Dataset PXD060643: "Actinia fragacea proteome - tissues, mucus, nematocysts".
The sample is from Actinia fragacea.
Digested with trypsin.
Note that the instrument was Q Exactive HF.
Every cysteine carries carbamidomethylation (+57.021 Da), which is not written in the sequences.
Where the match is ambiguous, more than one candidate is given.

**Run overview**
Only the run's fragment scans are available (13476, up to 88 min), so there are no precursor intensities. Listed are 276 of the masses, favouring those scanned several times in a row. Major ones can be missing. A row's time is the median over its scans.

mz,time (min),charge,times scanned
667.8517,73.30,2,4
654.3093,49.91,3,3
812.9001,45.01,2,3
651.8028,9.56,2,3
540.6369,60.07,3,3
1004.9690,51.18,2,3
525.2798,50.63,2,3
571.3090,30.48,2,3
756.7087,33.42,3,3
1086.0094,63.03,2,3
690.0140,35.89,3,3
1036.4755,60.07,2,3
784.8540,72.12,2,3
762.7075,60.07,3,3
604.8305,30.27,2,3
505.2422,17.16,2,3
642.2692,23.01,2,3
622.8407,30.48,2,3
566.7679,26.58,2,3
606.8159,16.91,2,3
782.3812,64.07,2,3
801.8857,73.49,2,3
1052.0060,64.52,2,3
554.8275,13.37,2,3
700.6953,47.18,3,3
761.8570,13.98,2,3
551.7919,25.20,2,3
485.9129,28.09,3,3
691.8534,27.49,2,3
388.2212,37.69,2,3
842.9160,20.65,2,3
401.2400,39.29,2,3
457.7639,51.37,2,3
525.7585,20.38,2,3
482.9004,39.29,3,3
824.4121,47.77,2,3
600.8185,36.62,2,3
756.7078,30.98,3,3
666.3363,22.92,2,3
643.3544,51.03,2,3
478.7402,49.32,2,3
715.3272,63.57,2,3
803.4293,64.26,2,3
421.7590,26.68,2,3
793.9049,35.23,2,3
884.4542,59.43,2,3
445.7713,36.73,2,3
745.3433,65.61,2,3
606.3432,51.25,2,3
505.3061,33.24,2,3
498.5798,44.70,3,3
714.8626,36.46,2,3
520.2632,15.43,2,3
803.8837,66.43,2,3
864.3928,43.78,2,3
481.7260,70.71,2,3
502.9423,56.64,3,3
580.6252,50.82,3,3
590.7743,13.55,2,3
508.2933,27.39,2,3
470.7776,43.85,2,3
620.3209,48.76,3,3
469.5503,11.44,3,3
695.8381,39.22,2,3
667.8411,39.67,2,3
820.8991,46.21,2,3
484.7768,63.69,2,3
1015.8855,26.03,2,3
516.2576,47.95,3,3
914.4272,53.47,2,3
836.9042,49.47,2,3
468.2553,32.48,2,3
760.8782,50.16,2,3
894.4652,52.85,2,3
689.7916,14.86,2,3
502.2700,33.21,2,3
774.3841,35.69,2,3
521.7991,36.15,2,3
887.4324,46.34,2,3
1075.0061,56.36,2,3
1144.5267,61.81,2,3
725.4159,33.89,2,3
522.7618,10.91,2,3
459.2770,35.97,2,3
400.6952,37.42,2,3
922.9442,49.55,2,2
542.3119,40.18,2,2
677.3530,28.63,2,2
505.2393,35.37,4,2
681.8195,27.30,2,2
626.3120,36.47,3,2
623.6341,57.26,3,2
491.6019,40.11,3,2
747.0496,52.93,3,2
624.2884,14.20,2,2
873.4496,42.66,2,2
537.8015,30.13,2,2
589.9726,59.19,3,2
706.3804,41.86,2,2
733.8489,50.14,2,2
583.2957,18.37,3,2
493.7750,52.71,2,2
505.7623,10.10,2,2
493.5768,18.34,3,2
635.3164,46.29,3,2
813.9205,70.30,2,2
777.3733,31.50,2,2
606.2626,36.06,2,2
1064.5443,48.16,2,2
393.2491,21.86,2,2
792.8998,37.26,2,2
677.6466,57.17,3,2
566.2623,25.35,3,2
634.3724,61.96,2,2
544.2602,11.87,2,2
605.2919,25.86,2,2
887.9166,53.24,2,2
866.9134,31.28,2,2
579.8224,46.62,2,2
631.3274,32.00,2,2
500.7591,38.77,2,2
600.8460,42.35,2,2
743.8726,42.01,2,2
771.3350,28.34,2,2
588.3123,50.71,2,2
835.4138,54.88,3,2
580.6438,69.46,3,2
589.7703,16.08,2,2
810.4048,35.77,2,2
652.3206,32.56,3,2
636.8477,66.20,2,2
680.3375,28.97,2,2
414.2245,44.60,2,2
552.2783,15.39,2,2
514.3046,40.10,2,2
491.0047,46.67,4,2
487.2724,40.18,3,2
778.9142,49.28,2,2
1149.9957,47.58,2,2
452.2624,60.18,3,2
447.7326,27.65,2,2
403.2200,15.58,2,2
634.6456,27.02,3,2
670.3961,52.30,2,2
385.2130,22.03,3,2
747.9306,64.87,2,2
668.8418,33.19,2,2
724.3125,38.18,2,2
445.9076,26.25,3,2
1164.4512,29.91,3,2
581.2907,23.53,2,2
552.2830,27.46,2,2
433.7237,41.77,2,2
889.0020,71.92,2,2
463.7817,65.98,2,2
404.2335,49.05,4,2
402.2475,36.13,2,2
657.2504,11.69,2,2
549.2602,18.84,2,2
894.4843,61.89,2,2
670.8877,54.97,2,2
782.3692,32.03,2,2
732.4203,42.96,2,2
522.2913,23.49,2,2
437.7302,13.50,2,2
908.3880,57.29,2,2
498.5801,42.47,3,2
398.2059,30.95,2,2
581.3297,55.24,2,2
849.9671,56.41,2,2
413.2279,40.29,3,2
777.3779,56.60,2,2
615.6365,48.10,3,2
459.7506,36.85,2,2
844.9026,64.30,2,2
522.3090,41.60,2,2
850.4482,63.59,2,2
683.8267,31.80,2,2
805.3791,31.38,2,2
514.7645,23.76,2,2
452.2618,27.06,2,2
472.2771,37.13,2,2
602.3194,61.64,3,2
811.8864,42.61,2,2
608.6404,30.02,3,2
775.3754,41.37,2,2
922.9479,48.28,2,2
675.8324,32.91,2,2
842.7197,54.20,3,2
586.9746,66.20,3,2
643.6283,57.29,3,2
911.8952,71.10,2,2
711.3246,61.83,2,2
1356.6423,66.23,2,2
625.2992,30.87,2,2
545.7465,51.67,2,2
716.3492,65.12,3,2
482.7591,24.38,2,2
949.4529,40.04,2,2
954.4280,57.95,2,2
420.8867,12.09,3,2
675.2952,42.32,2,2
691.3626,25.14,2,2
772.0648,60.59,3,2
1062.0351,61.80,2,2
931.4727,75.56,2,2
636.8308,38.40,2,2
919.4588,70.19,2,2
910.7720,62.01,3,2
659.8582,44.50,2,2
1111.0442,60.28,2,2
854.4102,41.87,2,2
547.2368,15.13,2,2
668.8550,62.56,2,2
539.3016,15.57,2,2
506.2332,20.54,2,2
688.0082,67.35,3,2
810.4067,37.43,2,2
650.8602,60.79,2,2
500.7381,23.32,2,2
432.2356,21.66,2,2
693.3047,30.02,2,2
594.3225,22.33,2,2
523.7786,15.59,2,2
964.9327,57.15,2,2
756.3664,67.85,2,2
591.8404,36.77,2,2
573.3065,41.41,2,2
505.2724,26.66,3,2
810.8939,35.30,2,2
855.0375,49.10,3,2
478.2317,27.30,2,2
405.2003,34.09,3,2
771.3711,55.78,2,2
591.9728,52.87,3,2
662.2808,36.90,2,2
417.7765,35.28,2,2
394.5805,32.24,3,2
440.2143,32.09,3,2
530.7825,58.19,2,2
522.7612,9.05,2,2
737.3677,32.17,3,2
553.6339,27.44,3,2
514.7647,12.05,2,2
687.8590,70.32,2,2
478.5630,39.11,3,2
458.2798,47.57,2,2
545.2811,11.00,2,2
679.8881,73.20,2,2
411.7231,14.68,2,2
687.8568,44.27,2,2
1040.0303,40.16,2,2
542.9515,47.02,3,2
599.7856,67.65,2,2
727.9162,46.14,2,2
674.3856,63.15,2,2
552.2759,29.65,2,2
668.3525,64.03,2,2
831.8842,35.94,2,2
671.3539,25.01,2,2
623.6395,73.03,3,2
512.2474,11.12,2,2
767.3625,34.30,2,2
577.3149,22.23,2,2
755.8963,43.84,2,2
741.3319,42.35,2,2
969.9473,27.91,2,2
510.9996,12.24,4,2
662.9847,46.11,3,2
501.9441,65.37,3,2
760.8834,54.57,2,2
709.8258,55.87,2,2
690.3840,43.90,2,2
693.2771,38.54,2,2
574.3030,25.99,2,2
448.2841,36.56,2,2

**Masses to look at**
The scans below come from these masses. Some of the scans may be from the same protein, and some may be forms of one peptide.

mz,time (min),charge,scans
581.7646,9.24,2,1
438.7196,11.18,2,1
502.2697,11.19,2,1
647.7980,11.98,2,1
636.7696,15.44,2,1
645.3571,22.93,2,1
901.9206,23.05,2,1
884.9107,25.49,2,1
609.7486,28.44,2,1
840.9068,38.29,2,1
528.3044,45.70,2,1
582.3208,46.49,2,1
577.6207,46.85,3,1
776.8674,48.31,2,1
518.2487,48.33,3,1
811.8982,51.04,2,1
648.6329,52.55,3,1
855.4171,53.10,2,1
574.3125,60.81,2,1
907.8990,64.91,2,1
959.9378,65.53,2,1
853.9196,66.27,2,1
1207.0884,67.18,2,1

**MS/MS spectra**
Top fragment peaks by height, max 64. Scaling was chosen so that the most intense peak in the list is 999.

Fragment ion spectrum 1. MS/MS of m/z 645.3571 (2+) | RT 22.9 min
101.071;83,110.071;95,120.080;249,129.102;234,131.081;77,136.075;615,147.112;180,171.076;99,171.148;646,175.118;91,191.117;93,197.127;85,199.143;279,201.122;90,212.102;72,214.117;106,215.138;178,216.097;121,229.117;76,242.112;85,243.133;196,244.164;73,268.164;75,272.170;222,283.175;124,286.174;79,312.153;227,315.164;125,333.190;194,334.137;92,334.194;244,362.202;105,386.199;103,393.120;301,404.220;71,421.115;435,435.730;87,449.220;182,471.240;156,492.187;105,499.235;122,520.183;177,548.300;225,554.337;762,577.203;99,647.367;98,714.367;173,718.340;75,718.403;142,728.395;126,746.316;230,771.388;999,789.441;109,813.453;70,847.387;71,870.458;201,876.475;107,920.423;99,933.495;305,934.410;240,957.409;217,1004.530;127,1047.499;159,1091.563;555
Best hit: VVSAGSAAVSVGSAK (99%)
Identified fragments:
129.102 y1-H2O+
147.112 y1+
171.148 a2+
199.143 b2+
201.122 y2-NH3+
216.097 SAG internal
268.164 b3-H2O+
286.174 b3+
315.164 VSAG internal
362.202 y4+
548.300 y6+
647.367 y7+
718.403 y8+
789.441 y9+
876.475 y10+
933.495 y11+
1004.530 y12+
1091.563 y13+

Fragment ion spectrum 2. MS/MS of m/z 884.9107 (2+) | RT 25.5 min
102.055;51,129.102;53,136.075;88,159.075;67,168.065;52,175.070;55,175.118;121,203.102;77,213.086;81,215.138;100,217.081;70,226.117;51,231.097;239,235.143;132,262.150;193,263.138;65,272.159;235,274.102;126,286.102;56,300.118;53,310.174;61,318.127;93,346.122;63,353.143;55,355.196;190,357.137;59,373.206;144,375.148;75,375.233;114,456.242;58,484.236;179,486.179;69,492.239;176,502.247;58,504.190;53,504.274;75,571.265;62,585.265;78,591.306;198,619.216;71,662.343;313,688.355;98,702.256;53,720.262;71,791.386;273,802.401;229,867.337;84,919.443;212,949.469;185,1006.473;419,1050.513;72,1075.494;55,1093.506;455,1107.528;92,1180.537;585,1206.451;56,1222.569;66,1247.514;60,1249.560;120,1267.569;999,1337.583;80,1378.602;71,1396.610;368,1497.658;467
Best hit: TGITESSSSQEASEISR (99%)
Identified fragments:
102.055 imm E
159.075 b2+
175.070 SS internal
175.118 y1+
203.102 TE-CO internal
213.086 TE-H2O internal
215.138 IT internal
217.081 ES internal
231.097 TE internal
262.150 y2+
272.159 b3+
300.118 TES-H2O internal
318.127 TES internal
355.196 b4-H2O+
373.206 b4+
375.233 y3+
484.236 b5-H2O+
502.247 b5+
504.274 y4+
571.265 b6-H2O+
591.306 y5+
662.343 y6+
791.386 y7+
919.443 y8+
1006.473 y9+
1075.494 y10-H2O+
1093.506 y10+
1180.537 y11+
1249.560 y12-H2O+
1267.569 y12+
1378.602 y13-H2O+
1396.610 y13+
1497.658 y14+

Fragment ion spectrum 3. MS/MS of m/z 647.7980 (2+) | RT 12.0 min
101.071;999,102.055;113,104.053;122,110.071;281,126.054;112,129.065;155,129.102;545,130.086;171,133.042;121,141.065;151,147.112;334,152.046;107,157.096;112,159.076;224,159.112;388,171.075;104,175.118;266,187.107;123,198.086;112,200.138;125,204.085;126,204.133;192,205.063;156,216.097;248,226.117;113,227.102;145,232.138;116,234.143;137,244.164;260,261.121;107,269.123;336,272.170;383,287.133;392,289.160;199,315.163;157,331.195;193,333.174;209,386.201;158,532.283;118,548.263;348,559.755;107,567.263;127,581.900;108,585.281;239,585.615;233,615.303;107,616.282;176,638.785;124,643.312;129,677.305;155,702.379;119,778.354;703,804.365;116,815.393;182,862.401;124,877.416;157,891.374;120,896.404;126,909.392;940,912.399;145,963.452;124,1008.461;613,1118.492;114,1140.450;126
Best hit: ASQVMTESQEGK (99%)
Identified fragments:
101.071 imm Q
102.055 imm E
104.053 imm M
129.102 y1-H2O+
130.086 y1-NH3+
141.065 b2-H2O+
147.112 y1+
159.076 b2+
187.107 y2-NH3+
198.086 SQ-H2O internal
204.133 y2+
216.097 SQ internal
269.123 b3-H2O+
287.133 b3+
315.163 y3-H2O+
333.174 y3+
386.201 b4+
548.263 y5+
559.755 y10-H2O++
638.785 precursor-H2O++
677.305 y6+
778.354 y7+
891.374 y8-H2O+
909.392 y8+
1008.461 y9+

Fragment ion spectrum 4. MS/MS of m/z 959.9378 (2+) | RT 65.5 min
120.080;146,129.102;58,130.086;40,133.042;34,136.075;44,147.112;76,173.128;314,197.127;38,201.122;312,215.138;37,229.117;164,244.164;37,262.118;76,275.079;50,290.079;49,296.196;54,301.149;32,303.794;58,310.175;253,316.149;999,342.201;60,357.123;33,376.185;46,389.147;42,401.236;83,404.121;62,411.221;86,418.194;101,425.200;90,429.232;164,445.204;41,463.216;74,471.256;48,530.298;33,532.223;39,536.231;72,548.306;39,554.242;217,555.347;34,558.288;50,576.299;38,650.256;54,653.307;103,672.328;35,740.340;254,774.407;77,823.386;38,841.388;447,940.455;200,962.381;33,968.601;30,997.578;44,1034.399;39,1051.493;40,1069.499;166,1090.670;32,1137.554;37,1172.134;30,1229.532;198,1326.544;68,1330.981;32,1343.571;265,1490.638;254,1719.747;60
Best hit: SLDLFNCEVTSVEDYK (99%)
Identified fragments:
120.080 imm F
129.102 y1-H2O+
130.086 y1-NH3+
133.042 imm C(cam)
136.075 imm Y
147.112 y1+
173.128 a2+
201.122 b2+
229.117 LD internal
262.118 FN internal
275.079 NC internal
290.079 CE internal
310.175 y2+
316.149 b3+
342.201 LDL internal
376.185 DLF internal
389.147 CEV internal
401.236 a4+
404.121 NCE internal
411.221 b4-H2O+
425.200 y3+
429.232 b4+
536.231 y4-H2O+
548.306 a5+
554.242 y4+
558.288 b5-H2O+
576.299 b5+
653.307 y5+
672.328 b6-H2O+
740.340 y6+
823.386 y7-H2O+
841.388 y7+
940.455 y8+
962.381 b8-NH3+
1051.493 y9-H2O+
1069.499 y9+
1229.532 y10+
1326.544 y11-NH3+
1343.571 y11+
1490.638 y12+

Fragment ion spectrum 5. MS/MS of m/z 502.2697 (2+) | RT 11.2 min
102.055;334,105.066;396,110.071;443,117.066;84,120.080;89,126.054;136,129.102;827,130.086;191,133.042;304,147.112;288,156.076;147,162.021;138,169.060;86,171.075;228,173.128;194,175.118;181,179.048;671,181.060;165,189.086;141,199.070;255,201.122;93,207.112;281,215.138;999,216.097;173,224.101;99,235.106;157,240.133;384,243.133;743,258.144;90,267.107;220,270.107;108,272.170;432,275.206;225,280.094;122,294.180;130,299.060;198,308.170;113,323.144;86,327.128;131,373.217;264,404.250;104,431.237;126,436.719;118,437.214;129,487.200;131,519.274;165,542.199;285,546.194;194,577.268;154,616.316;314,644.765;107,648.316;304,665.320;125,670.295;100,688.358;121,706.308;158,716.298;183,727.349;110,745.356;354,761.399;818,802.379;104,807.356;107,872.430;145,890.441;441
Best hit: IEIEDEKK (99%)
Identified fragments:
102.055 imm E
129.102 y1-H2O+
130.086 y1-NH3+
147.112 y1+
215.138 a2+
243.133 b2+
275.206 y2+
404.250 y3+
436.719 y7-H2O++
437.214 y7-NH3++
487.200 EIED internal
519.274 y4+
648.316 y5+
761.399 y6+
872.430 y7-H2O+
890.441 y7+

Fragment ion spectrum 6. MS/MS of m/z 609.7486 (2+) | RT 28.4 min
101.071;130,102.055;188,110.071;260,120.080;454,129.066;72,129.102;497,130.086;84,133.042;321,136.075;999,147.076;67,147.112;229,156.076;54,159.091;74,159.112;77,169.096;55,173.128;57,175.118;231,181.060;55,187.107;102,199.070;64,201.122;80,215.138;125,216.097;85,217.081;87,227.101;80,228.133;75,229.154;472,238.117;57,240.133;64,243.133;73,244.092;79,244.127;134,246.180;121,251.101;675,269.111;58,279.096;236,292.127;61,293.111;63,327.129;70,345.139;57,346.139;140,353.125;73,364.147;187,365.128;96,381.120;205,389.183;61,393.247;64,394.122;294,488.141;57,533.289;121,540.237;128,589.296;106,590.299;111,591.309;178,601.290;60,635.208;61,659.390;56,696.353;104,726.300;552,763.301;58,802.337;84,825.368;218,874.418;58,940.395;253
Best hit: DYDVGESYDR (99%)
Identified fragments:
102.055 imm E
136.075 imm Y
175.118 y1+
251.101 a2+
279.096 b2+
394.122 b3+
540.237 y4+
726.300 y6+
825.368 y7+
940.395 y8+

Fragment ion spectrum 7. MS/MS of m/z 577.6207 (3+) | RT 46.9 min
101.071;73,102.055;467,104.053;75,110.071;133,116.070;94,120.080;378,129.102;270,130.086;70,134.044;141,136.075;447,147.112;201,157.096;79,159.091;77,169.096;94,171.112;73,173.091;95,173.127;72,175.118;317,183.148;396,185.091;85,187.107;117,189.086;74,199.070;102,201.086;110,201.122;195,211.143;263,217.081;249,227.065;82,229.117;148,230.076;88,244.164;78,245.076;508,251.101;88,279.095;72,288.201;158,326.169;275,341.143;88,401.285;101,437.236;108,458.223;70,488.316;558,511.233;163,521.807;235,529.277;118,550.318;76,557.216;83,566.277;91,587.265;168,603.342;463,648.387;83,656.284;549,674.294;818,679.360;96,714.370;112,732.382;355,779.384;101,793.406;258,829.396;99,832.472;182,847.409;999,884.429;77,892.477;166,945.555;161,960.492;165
Best hit: KDDVESPLDEDSLLR (99%)
Identified fragments:
102.055 imm E
157.096 SP-CO internal
173.127 SL-CO internal
175.118 y1+
183.148 PL-CO internal
185.091 SP internal
189.086 ES-CO internal
199.070 ES-H2O internal
201.122 SL internal
211.143 PL internal
217.081 ES internal
227.065 DE-H2O internal
229.117 VE internal
245.076 DE internal
288.201 y2+
326.169 PLD internal
341.143 b3-H2O+
401.285 y3+
458.223 b4+
488.316 y4+
529.277 y9++
587.265 b5+
603.342 y5+
656.284 b6-H2O+
674.294 b6+
714.370 y6-H2O+
732.382 y6+
829.396 y7-H2O+
847.409 y7+
884.429 b8+
960.492 y8+

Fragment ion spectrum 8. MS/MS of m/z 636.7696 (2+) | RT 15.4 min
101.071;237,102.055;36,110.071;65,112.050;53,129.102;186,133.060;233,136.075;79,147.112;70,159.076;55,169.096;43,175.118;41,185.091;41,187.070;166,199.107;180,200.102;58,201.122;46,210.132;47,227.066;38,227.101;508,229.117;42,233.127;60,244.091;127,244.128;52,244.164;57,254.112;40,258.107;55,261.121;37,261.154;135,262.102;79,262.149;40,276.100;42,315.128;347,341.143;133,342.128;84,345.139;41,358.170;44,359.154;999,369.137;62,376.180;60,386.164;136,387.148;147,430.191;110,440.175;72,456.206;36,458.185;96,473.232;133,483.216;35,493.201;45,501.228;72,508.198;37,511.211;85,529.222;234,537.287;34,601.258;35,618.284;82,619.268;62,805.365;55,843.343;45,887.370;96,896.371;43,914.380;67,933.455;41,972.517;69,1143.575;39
Best hit: GEQAPSSDAAPEN (99%)
Identified fragments:
101.071 imm Q
102.055 imm E
133.060 y1+
159.076 a2+
169.096 AP internal
185.091 PS internal
187.070 b2+
199.107 PE-CO internal
200.102 QA internal
227.101 PE internal
244.091 y2-H2O+
258.107 EQ internal
262.102 y2+
315.128 b3+
341.143 y3-H2O+
342.128 y3-NH3+
345.139 SDAA internal
358.170 a4+
359.154 y3+
369.137 b4-NH3+
386.164 b4+
387.148 PSSD internal
430.191 y4+
458.185 PSSDA internal
483.216 b5+
501.228 y5+
529.222 PSSDAA internal
843.343 b9+
887.370 y9+
896.371 b10-H2O+
914.380 b10+

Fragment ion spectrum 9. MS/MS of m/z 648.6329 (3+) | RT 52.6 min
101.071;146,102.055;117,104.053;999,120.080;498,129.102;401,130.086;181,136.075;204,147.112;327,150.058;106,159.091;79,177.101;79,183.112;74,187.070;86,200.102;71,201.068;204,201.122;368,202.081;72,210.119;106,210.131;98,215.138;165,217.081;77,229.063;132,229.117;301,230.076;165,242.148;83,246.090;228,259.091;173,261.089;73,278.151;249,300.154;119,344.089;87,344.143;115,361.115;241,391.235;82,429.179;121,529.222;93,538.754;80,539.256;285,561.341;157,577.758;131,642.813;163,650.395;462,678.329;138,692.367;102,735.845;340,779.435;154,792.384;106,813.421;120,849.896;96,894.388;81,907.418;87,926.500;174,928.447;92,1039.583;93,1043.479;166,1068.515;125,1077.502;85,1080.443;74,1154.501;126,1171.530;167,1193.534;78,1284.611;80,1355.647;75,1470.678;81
Best hit: MNDLDALQDDHDGLLMK (99%)
Identified fragments:
101.071 imm Q
104.053 imm M
129.102 y1-H2O+
130.086 y1-NH3+
147.112 y1+
187.070 DA internal
201.122 DL-CO internal
202.081 ND-CO internal
229.063 b2-NH3+
229.117 DL internal
230.076 ND internal
242.148 LQ internal
246.090 b2+
278.151 y2+
300.154 LDA internal
344.089 b3-NH3+
344.143 DLD internal
361.115 b3+
391.235 y3+
561.341 y5+
577.758 y10-NH3++
642.813 y11++
678.329 y12++
735.845 y13++
792.384 y14++
813.421 y7+
849.896 y15++
928.447 y8+
1043.479 y9+
1154.501 y10-NH3+
1171.530 y10+
1284.611 y11+
1355.647 y12+
1470.678 y13+
Likely also present: EELFEPLPAPR, charge 2, m/z 649.34; its peaks: b2+ 259.091, y6+ 650.395, y7+ 779.435, y8+ 926.500, y9+ 1039.583

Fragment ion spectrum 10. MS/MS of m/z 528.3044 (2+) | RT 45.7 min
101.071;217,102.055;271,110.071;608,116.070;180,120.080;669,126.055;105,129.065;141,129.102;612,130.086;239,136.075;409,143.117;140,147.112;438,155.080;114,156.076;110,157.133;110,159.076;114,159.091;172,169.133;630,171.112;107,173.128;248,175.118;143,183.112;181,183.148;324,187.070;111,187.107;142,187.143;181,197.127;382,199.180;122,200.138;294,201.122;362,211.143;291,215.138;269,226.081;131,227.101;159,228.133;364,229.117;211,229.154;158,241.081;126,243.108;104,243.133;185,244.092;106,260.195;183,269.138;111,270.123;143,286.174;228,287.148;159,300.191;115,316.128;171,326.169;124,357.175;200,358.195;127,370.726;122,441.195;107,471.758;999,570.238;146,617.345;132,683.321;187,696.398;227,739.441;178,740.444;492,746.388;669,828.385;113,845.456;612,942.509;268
Best hit: LPVEDELLK (99%)
Identified fragments:
102.055 imm E
129.102 y1-H2O+
130.086 y1-NH3+
147.112 y1+
183.148 a2+
211.143 b2+
260.195 y2+
326.169 PVE internal
441.195 PVED internal
471.758 y8++
570.238 PVEDE internal
617.345 y5+
683.321 b6+
746.388 y6+
845.456 y7+
942.509 y8+

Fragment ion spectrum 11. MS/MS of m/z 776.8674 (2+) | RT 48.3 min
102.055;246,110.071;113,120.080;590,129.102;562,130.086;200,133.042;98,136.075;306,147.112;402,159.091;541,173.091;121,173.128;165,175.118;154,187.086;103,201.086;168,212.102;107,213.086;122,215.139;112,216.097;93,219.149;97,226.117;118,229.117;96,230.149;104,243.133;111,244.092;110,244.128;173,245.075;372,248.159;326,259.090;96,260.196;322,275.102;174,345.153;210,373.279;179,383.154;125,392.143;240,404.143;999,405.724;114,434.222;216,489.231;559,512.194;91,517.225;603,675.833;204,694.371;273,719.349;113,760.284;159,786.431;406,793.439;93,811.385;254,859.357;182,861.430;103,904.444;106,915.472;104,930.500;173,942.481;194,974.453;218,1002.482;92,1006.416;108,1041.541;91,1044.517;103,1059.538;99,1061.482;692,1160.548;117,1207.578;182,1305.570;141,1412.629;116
Best hit: DSSGFEHVFLGETK (99%)
Identified fragments:
102.055 imm E
110.071 imm H
120.080 imm F
129.102 y1-H2O+
130.086 y1-NH3+
147.112 y1+
230.149 y2-H2O+
248.159 y2+
434.222 y4+
675.833 y12++
694.371 y6+
719.349 y13++
760.284 b7+
793.439 y7+
859.357 b8+
930.500 y8+
1006.416 b9+
1059.538 y9+
1305.570 b12+

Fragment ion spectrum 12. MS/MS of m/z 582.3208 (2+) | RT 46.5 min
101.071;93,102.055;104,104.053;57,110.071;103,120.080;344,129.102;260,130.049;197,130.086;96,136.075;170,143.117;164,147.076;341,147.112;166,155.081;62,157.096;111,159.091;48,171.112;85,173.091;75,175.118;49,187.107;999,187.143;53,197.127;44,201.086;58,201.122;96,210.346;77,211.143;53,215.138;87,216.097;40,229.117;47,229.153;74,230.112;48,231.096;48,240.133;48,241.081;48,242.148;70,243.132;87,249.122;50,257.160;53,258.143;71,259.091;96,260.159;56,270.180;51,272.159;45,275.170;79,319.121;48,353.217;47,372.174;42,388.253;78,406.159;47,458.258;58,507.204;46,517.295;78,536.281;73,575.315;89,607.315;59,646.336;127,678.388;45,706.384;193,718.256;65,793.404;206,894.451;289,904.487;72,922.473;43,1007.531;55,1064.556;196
Best hit: VGLTFEELQK (99%)
Identified fragments:
101.071 imm Q
102.055 imm E
120.080 imm F
129.102 a2+
130.086 y1-NH3+
147.112 y1+
157.096 b2+
257.160 y2-H2O+
258.143 y2-NH3+
270.180 b3+
272.159 GLT internal
275.170 y2+
353.217 b4-H2O+
372.174 EEL internal
388.253 y3+
406.159 FEE internal
507.204 TFEE internal
517.295 y4+
646.336 y5+
793.404 y6+
894.451 y7+
1007.531 y8+
1064.556 y9+

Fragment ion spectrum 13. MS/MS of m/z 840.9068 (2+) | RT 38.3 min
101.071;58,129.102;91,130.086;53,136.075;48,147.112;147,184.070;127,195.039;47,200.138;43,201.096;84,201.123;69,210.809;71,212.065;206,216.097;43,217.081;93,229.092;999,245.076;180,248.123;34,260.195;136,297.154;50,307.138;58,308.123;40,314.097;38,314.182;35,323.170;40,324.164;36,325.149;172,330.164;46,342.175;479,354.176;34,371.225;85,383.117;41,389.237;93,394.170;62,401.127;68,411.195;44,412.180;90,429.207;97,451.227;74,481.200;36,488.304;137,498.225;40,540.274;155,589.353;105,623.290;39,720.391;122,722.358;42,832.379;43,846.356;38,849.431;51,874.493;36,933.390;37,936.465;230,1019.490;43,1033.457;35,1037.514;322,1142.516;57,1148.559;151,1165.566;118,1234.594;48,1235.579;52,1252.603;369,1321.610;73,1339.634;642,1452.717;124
Best hit: DESSINCANLNTTIK with an M+1 precursor (75%)
Identified fragments:
129.102 y1-H2O+
130.086 y1-NH3+
147.112 y1+
217.081 a2+
245.076 b2+
260.195 y2+
314.097 b3-H2O+
401.127 b4-H2O+
874.493 y8+
1148.559 y10+

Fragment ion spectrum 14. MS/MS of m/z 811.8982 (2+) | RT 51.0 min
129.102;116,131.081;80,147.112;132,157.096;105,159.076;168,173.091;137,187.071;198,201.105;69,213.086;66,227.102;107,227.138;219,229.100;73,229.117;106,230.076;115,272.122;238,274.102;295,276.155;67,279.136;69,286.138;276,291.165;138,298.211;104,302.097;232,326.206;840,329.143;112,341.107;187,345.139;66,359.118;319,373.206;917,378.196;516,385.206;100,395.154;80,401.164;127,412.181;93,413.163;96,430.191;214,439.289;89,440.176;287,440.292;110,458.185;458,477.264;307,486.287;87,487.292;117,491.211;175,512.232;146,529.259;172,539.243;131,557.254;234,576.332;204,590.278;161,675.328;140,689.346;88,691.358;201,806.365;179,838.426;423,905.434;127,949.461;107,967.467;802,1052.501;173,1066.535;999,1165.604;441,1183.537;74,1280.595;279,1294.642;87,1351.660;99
Best hit: VGDGEVVEFDVVSGSK (99%)
Identified fragments:
129.102 a2+
147.112 y1+
157.096 b2+
159.076 GE-CO internal
187.071 GE internal
229.117 EV internal
230.076 GDG internal
272.122 b3+
286.138 GEV internal
291.165 y3+
302.097 DGE internal
329.143 b4+
359.118 GDGE internal
378.196 y4+
385.206 GEVV internal
401.164 DGEV internal
430.191 a5+
440.176 b5-H2O+
458.185 b5+
477.264 y5+
491.211 VEFD internal
529.259 a6+
539.243 b6-H2O+
557.254 b6+
576.332 y6+
691.358 y7+
838.426 y8+
949.461 y9-H2O+
967.467 y9+
1066.535 y10+
1165.604 y11+
1294.642 y12+
1351.660 y13+

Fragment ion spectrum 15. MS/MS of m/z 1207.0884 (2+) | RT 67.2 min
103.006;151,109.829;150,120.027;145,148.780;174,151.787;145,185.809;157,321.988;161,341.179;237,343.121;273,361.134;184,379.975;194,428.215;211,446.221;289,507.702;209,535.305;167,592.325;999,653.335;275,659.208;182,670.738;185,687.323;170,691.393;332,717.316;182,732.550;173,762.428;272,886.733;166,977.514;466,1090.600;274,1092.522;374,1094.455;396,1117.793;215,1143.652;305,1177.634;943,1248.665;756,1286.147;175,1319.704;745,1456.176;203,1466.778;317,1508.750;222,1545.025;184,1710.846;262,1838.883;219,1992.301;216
Best hit: SESGITEDQFAASLSQAVGTSSLK (99%)
Identified fragments:
343.121 b4-H2O+
361.134 b4+
535.305 y5+
592.325 y6+
691.393 y7+
762.428 y8+
977.514 y10+
1090.600 y11+
1094.455 b10+
1177.634 y12+
1248.665 y13+
1319.704 y14+
1466.778 y15+
1838.883 y18+

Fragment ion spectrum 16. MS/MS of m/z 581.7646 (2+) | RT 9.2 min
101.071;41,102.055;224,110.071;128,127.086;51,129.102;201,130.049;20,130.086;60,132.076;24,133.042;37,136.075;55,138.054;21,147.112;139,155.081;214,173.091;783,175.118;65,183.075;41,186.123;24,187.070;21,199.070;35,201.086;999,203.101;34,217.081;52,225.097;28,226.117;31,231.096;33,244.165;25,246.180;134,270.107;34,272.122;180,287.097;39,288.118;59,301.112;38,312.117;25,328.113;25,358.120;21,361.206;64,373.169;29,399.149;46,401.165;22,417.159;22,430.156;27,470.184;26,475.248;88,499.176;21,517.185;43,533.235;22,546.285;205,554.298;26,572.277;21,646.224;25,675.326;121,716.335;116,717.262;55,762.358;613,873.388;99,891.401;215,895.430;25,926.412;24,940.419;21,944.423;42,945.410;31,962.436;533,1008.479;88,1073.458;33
Best hit: AEAESEANDVK (99%)
Identified fragments:
102.055 imm E
129.102 y1-H2O+
130.086 y1-NH3+
147.112 y1+
173.091 a2+
183.075 b2-H2O+
199.070 ES-H2O internal
201.086 b2+
217.081 ES internal
246.180 y2+
270.107 AES-H2O internal
272.122 b3+
288.118 AES internal
301.112 AND internal
361.206 y3+
373.169 y7-NH3++
401.165 b4+
417.159 EAES internal
430.156 EAND internal
470.184 b5-H2O+
475.248 y4+
546.285 y5+
675.326 y6+
762.358 y7+
873.388 y8-H2O+
891.401 y8+
944.423 y9-H2O+
945.410 y9-NH3+
962.436 y9+

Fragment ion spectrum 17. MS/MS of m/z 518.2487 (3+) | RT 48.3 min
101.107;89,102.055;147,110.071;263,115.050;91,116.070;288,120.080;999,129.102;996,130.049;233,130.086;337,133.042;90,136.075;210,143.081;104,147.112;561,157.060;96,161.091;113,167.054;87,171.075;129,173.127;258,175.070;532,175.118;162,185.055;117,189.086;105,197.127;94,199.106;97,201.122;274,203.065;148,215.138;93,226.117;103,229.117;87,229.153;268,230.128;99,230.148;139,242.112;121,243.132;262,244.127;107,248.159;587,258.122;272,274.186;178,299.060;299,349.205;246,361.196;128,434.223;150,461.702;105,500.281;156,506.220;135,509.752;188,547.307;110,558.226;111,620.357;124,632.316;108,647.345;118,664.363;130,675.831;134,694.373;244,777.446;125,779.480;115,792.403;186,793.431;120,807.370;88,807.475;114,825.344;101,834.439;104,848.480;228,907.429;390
The same neutral mass as scan 11, in a different charge state and at about the same time. Shared peaks include that scan's y1+, y2+, y4+, y6+, y7+ and y12++.
Best hit: DSSGFEHVFLGETK (99%)
Identified fragments:
101.107 imm K
102.055 imm E
110.071 imm H
116.070 y2-NH3++
120.080 imm F
129.102 y1-H2O+
130.086 y1-NH3+
147.112 y1+
175.070 a2+
185.055 b2-H2O+
203.065 b2+
230.148 y2-H2O+
248.159 y2+
434.223 y4+
547.307 y5+
632.316 y11++
675.831 y12++
694.373 y6+
793.431 y7+

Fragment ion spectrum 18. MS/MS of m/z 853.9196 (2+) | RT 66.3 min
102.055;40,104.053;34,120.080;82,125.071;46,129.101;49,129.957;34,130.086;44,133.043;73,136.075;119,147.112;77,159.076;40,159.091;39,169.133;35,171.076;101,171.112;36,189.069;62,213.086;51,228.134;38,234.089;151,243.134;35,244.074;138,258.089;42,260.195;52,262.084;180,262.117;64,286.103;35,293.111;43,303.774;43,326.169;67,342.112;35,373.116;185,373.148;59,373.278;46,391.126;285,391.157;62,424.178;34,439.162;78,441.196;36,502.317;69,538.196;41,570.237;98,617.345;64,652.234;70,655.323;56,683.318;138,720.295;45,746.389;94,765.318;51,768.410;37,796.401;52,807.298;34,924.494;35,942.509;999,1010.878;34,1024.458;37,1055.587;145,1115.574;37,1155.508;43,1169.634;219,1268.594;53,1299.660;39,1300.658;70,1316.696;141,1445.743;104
Against scan 10, the neutral mass is about 651.23 Da heavier. Shared peaks include scan 10's y1+, y2+, y5+, y6+ and y8+.
Best hit: CTEFNLPVEDELLK (99%)
Identified fragments:
102.055 imm E
120.080 imm F
129.101 y1-H2O+
130.086 y1-NH3+
133.043 a1+
147.112 y1+
228.134 NL internal
234.089 a2+
243.134 EL internal
244.074 b2-H2O+
260.195 y2+
262.084 b2+
262.117 FN internal
326.169 PVE internal
373.116 b3-H2O+
373.148 EFN-H2O internal
373.278 y3+
391.126 b3+
391.157 EFN internal
441.196 PVED internal
502.317 y4+
538.196 b4+
570.237 PVEDE internal
617.345 y5+
652.234 b5+
683.318 PVEDEL internal
746.389 y6+
765.318 b6+
924.494 y8-H2O+
942.509 y8+
1055.587 y9+
1169.634 y10+
1316.696 y11+
1445.743 y12+

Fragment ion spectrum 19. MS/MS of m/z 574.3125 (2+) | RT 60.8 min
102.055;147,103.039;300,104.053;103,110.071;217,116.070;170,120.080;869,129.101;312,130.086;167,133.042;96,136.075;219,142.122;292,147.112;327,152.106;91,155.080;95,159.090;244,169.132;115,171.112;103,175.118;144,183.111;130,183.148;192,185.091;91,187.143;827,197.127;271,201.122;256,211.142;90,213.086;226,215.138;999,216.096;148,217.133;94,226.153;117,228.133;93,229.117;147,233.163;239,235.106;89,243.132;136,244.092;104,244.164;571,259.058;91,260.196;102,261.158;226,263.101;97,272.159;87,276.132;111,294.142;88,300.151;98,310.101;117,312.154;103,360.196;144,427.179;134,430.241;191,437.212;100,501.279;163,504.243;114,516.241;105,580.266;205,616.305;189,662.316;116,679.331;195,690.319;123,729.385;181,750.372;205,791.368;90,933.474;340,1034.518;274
Best hit: ITGFLDAWPK (99%)
Identified fragments:
120.080 imm F
129.101 y1-H2O+
130.086 y1-NH3+
147.112 y1+
159.090 imm W
187.143 a2+
197.127 b2-H2O+
201.122 LD-CO internal
215.138 b2+
226.153 y2-H2O+
229.117 LD internal
233.163 FL-CO internal
244.164 y2+
261.158 FL internal
272.159 b3+
300.151 LDA internal
430.241 y3+
501.279 y4+
616.305 y5+
729.385 y6+
933.474 y8+
1034.518 y9+

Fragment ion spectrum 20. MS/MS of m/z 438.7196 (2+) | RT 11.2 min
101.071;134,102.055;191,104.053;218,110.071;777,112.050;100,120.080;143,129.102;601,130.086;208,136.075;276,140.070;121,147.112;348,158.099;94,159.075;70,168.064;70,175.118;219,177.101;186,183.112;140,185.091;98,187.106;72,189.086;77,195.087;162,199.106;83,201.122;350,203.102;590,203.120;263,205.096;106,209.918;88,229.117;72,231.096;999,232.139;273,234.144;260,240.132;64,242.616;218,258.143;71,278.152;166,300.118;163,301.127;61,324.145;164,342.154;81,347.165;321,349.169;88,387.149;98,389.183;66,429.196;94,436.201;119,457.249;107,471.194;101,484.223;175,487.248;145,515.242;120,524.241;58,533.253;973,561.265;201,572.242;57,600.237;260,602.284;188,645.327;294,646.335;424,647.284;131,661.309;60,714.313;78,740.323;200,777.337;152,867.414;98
Best hit: TEIPSDSK (98%)
Identified fragments:
102.055 imm E
129.102 y1-H2O+
130.086 y1-NH3+
147.112 y1+
203.102 a2+
231.096 b2+
234.144 y2+
300.118 PSD internal
349.169 y3+
387.149 PSDS internal
436.201 y4+
515.242 y5-H2O+
533.253 y5+
646.335 y6+

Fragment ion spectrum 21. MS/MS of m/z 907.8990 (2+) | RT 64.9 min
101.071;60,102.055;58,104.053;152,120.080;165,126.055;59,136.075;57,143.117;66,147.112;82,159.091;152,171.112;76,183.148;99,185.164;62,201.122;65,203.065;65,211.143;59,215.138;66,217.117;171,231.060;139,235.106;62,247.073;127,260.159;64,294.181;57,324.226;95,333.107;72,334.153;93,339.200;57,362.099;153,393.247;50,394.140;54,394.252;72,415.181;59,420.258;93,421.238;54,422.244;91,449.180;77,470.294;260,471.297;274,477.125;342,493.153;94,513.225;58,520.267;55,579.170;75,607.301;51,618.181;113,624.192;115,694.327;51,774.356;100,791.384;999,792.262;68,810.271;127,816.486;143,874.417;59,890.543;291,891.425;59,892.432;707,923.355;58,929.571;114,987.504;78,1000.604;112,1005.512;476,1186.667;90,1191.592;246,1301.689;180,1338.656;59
Best hit: DDMDFWLTPSSSTANK (99%)
Identified fragments:
104.053 imm M
120.080 imm F
147.112 y1+
159.091 imm W
203.065 a2+
215.138 LT internal
231.060 b2+
247.073 DM internal
334.153 FW internal
362.099 b3+
394.140 MDF internal
449.180 DFW internal
477.125 b4+
520.267 y5+
607.301 y6+
624.192 b5+
694.327 y7+
774.356 y8-NH3+
791.384 y8+
792.262 b6-H2O+
810.271 b6+
874.417 y9-H2O+
892.432 y9+
923.355 b7+
987.504 y10-H2O+
1005.512 y10+
1191.592 y11+
1338.656 y12+

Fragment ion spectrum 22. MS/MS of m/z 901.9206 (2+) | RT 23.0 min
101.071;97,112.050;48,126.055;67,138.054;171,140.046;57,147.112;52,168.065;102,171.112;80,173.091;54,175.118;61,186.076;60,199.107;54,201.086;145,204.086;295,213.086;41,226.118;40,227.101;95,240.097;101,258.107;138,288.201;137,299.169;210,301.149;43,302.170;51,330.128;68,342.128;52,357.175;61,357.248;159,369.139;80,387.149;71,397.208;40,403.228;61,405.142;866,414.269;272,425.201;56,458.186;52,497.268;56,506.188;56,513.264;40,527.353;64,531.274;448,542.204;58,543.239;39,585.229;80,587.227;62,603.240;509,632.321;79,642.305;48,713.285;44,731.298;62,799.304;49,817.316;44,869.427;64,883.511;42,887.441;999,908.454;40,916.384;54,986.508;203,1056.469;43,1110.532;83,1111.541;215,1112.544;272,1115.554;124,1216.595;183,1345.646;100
Best hit: AEEQETEVPSATPESAK (99%)
Identified fragments:
101.071 imm Q
147.112 y1+
173.091 a2+
201.086 b2+
330.128 b3+
357.175 PSAT internal
369.139 EEQ-H2O internal
387.149 EEQ internal
458.186 b4+
513.264 y5-H2O+
531.274 y5+
587.227 b5+
632.321 y6+
799.304 b7-H2O+
817.316 b7+
869.427 y9-H2O+
887.441 y9+
916.384 b8+
986.508 y10+
1115.554 y11+
1216.595 y12+
1345.646 y13+

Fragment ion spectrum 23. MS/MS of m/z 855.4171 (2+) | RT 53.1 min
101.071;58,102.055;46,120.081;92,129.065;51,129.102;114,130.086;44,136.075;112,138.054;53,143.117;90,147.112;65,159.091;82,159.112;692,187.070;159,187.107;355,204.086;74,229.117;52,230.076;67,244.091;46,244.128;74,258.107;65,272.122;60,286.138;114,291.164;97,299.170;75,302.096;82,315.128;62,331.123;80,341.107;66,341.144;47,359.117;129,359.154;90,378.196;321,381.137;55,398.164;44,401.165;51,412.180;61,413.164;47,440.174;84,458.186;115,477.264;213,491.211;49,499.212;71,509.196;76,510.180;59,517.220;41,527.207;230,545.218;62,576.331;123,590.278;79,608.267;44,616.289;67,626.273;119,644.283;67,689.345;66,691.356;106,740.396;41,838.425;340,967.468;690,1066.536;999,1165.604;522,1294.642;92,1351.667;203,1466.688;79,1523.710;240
Compared with scan 14, this peptide measures about 87.04 Da heavier. Shared peaks include scan 14's y6+, y7+, y8+, y9+, y10+, y11+, y12+ and y13+. Shifted by that mass: scan 14's b2+ to 244.128 (b3+ here), b3+ to 359.154 (b4+ here), b5+ to 545.218 (b6+ here), b6+ to 644.283 (b7+ here).
Best hit: SVGDGEVVEFDVVSGSK (99%)
Identified fragments:
102.055 imm E
120.081 imm F
129.102 y1-H2O+
130.086 y1-NH3+
147.112 y1+
159.112 a2+
187.070 GE internal
187.107 b2+
229.117 EV internal
230.076 GDG internal
244.128 b3+
272.122 VGD internal
286.138 GEV internal
291.164 y3+
302.096 DGE internal
341.144 b4-H2O+
359.117 GDGE internal
359.154 b4+
378.196 y4+
398.164 b5-H2O+
401.165 DGEV internal
477.264 y5+
491.211 VEFD internal
517.220 a6+
527.207 b6-H2O+
545.218 b6+
576.331 y6+
616.289 a7+
626.273 b7-H2O+
644.283 b7+
691.356 y7+
838.425 y8+
967.468 y9+
1066.536 y10+
1165.604 y11+
1294.642 y12+
1351.667 y13+
1466.688 y14+
1523.710 y15+

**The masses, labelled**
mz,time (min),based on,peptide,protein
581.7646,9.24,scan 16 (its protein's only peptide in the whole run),AEAESEANDVK,Putative E3 ubiquitin-protein ligase UBR7 (A0A6P8IWM6) (rests on one peptide)
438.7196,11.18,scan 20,TEIPSDSK,Uncharacterized protein LOC116304415 (A0A6P8IV47)
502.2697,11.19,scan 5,IEIEDEKK,40S ribosomal protein S6 (A0A6P8HP05)
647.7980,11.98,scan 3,ASQVMTESQEGK,EF-hand domain-containing family member B-like (A0A6P8HLR3)
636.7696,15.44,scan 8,GEQAPSSDAAPEN,Y-box-binding protein 1-like (A0A6P8IMT1)
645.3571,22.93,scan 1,VVSAGSAAVSVGSAK,Sperm flagellar protein 2-like (A0A6P8I0A0)
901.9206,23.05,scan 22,AEEQETEVPSATPESAK,AP-3 complex subunit delta (A0A6P8IID1)
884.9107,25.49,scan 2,TGITESSSSQEASEISR,Uridylate-specific endoribonuclease (A0A6P8INY2)
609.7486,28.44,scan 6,DYDVGESYDR,EF-hand domain-containing family member B-like (A0A6P8HLR3)
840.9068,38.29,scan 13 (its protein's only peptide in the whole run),DESSINCANLNTTIK with an M+1 precursor (uncertain),"Sodium channel and clathrin linker 1-like (A0A6P8HSC0), if the peptide is right (rests on one peptide)"
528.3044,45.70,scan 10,LPVEDELLK,EF-hand domain-containing family member B-like (A0A6P8HLR3)
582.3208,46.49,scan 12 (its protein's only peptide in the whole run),VGLTFEELQK,Sodium channel and clathrin linker 1-like (A0A6P8HSC0) (rests on one peptide)
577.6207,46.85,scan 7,KDDVESPLDEDSLLR,Uncharacterized protein LOC116304415 (A0A6P8IV47)
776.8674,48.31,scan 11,DSSGFEHVFLGETK,Uridylate-specific endoribonuclease (A0A6P8INY2)
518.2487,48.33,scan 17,DSSGFEHVFLGETK,Uridylate-specific endoribonuclease (A0A6P8INY2)
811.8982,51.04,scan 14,VGDGEVVEFDVVSGSK,Y-box-binding protein 1-like (A0A6P8IMT1)
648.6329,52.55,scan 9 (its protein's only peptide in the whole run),MNDLDALQDDHDGLLMK,Myosin-9-like (A0A6P8I228) (rests on one peptide)
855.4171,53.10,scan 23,SVGDGEVVEFDVVSGSK,Y-box-binding protein 1-like (A0A6P8IMT1)
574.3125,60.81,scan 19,ITGFLDAWPK,Sperm flagellar protein 2-like (A0A6P8I0A0)
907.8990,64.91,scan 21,DDMDFWLTPSSSTANK,AP-3 complex subunit delta (A0A6P8IID1)
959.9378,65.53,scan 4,SLDLFNCEVTSVEDYK,Acidic leucine-rich nuclear phosphoprotein 32 family member B-like (A0A6P8HDY6)
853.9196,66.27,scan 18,CTEFNLPVEDELLK,EF-hand domain-containing family member B-like (A0A6P8HLR3)
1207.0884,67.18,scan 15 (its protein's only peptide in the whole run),SESGITEDQFAASLSQAVGTSSLK,Coatomer subunit beta (A0A6P8IBR2) (rests on one peptide)

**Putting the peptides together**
- Scans 1 and 19: 2 peptides of Sperm flagellar protein 2-like (LOC116297120, A0A6P8I0A0, Actinia tenebrosa). These scans cover residues 664-678 and 917-926 of its 1966 residues.
- Scans 2, 11 and 17: 2 peptides of Uridylate-specific endoribonuclease (LOC116303178, A0A6P8INY2, Actinia tenebrosa). These scans cover residues 99-115 and 165-178 of its 290 residues.
- Scans 3, 6, 10 and 18: 4 peptides of EF-hand domain-containing family member B-like (LOC116293404, A0A6P8HLR3, Actinia tenebrosa). These scans cover residues 160-171, 180-189 and 344-357 of its 558 residues.
- Scans 7 and 20: 2 peptides of Uncharacterized protein LOC116304415 (LOC116304415, A0A6P8IV47, Actinia tenebrosa). These scans cover residues 258-265 and 529-543 of its 1391 residues.
- Scans 8, 14 and 23: 3 peptides of Y-box-binding protein 1-like (LOC116302651, A0A6P8IMT1, Actinia tenebrosa). These scans cover residues 66-82 and 272-284 of its 284 residues.
- Scans 21 and 22: 2 peptides of AP-3 complex subunit delta (LOC116301682, A0A6P8IID1, Actinia tenebrosa). These scans cover residues 910-942 of its 1244 residues.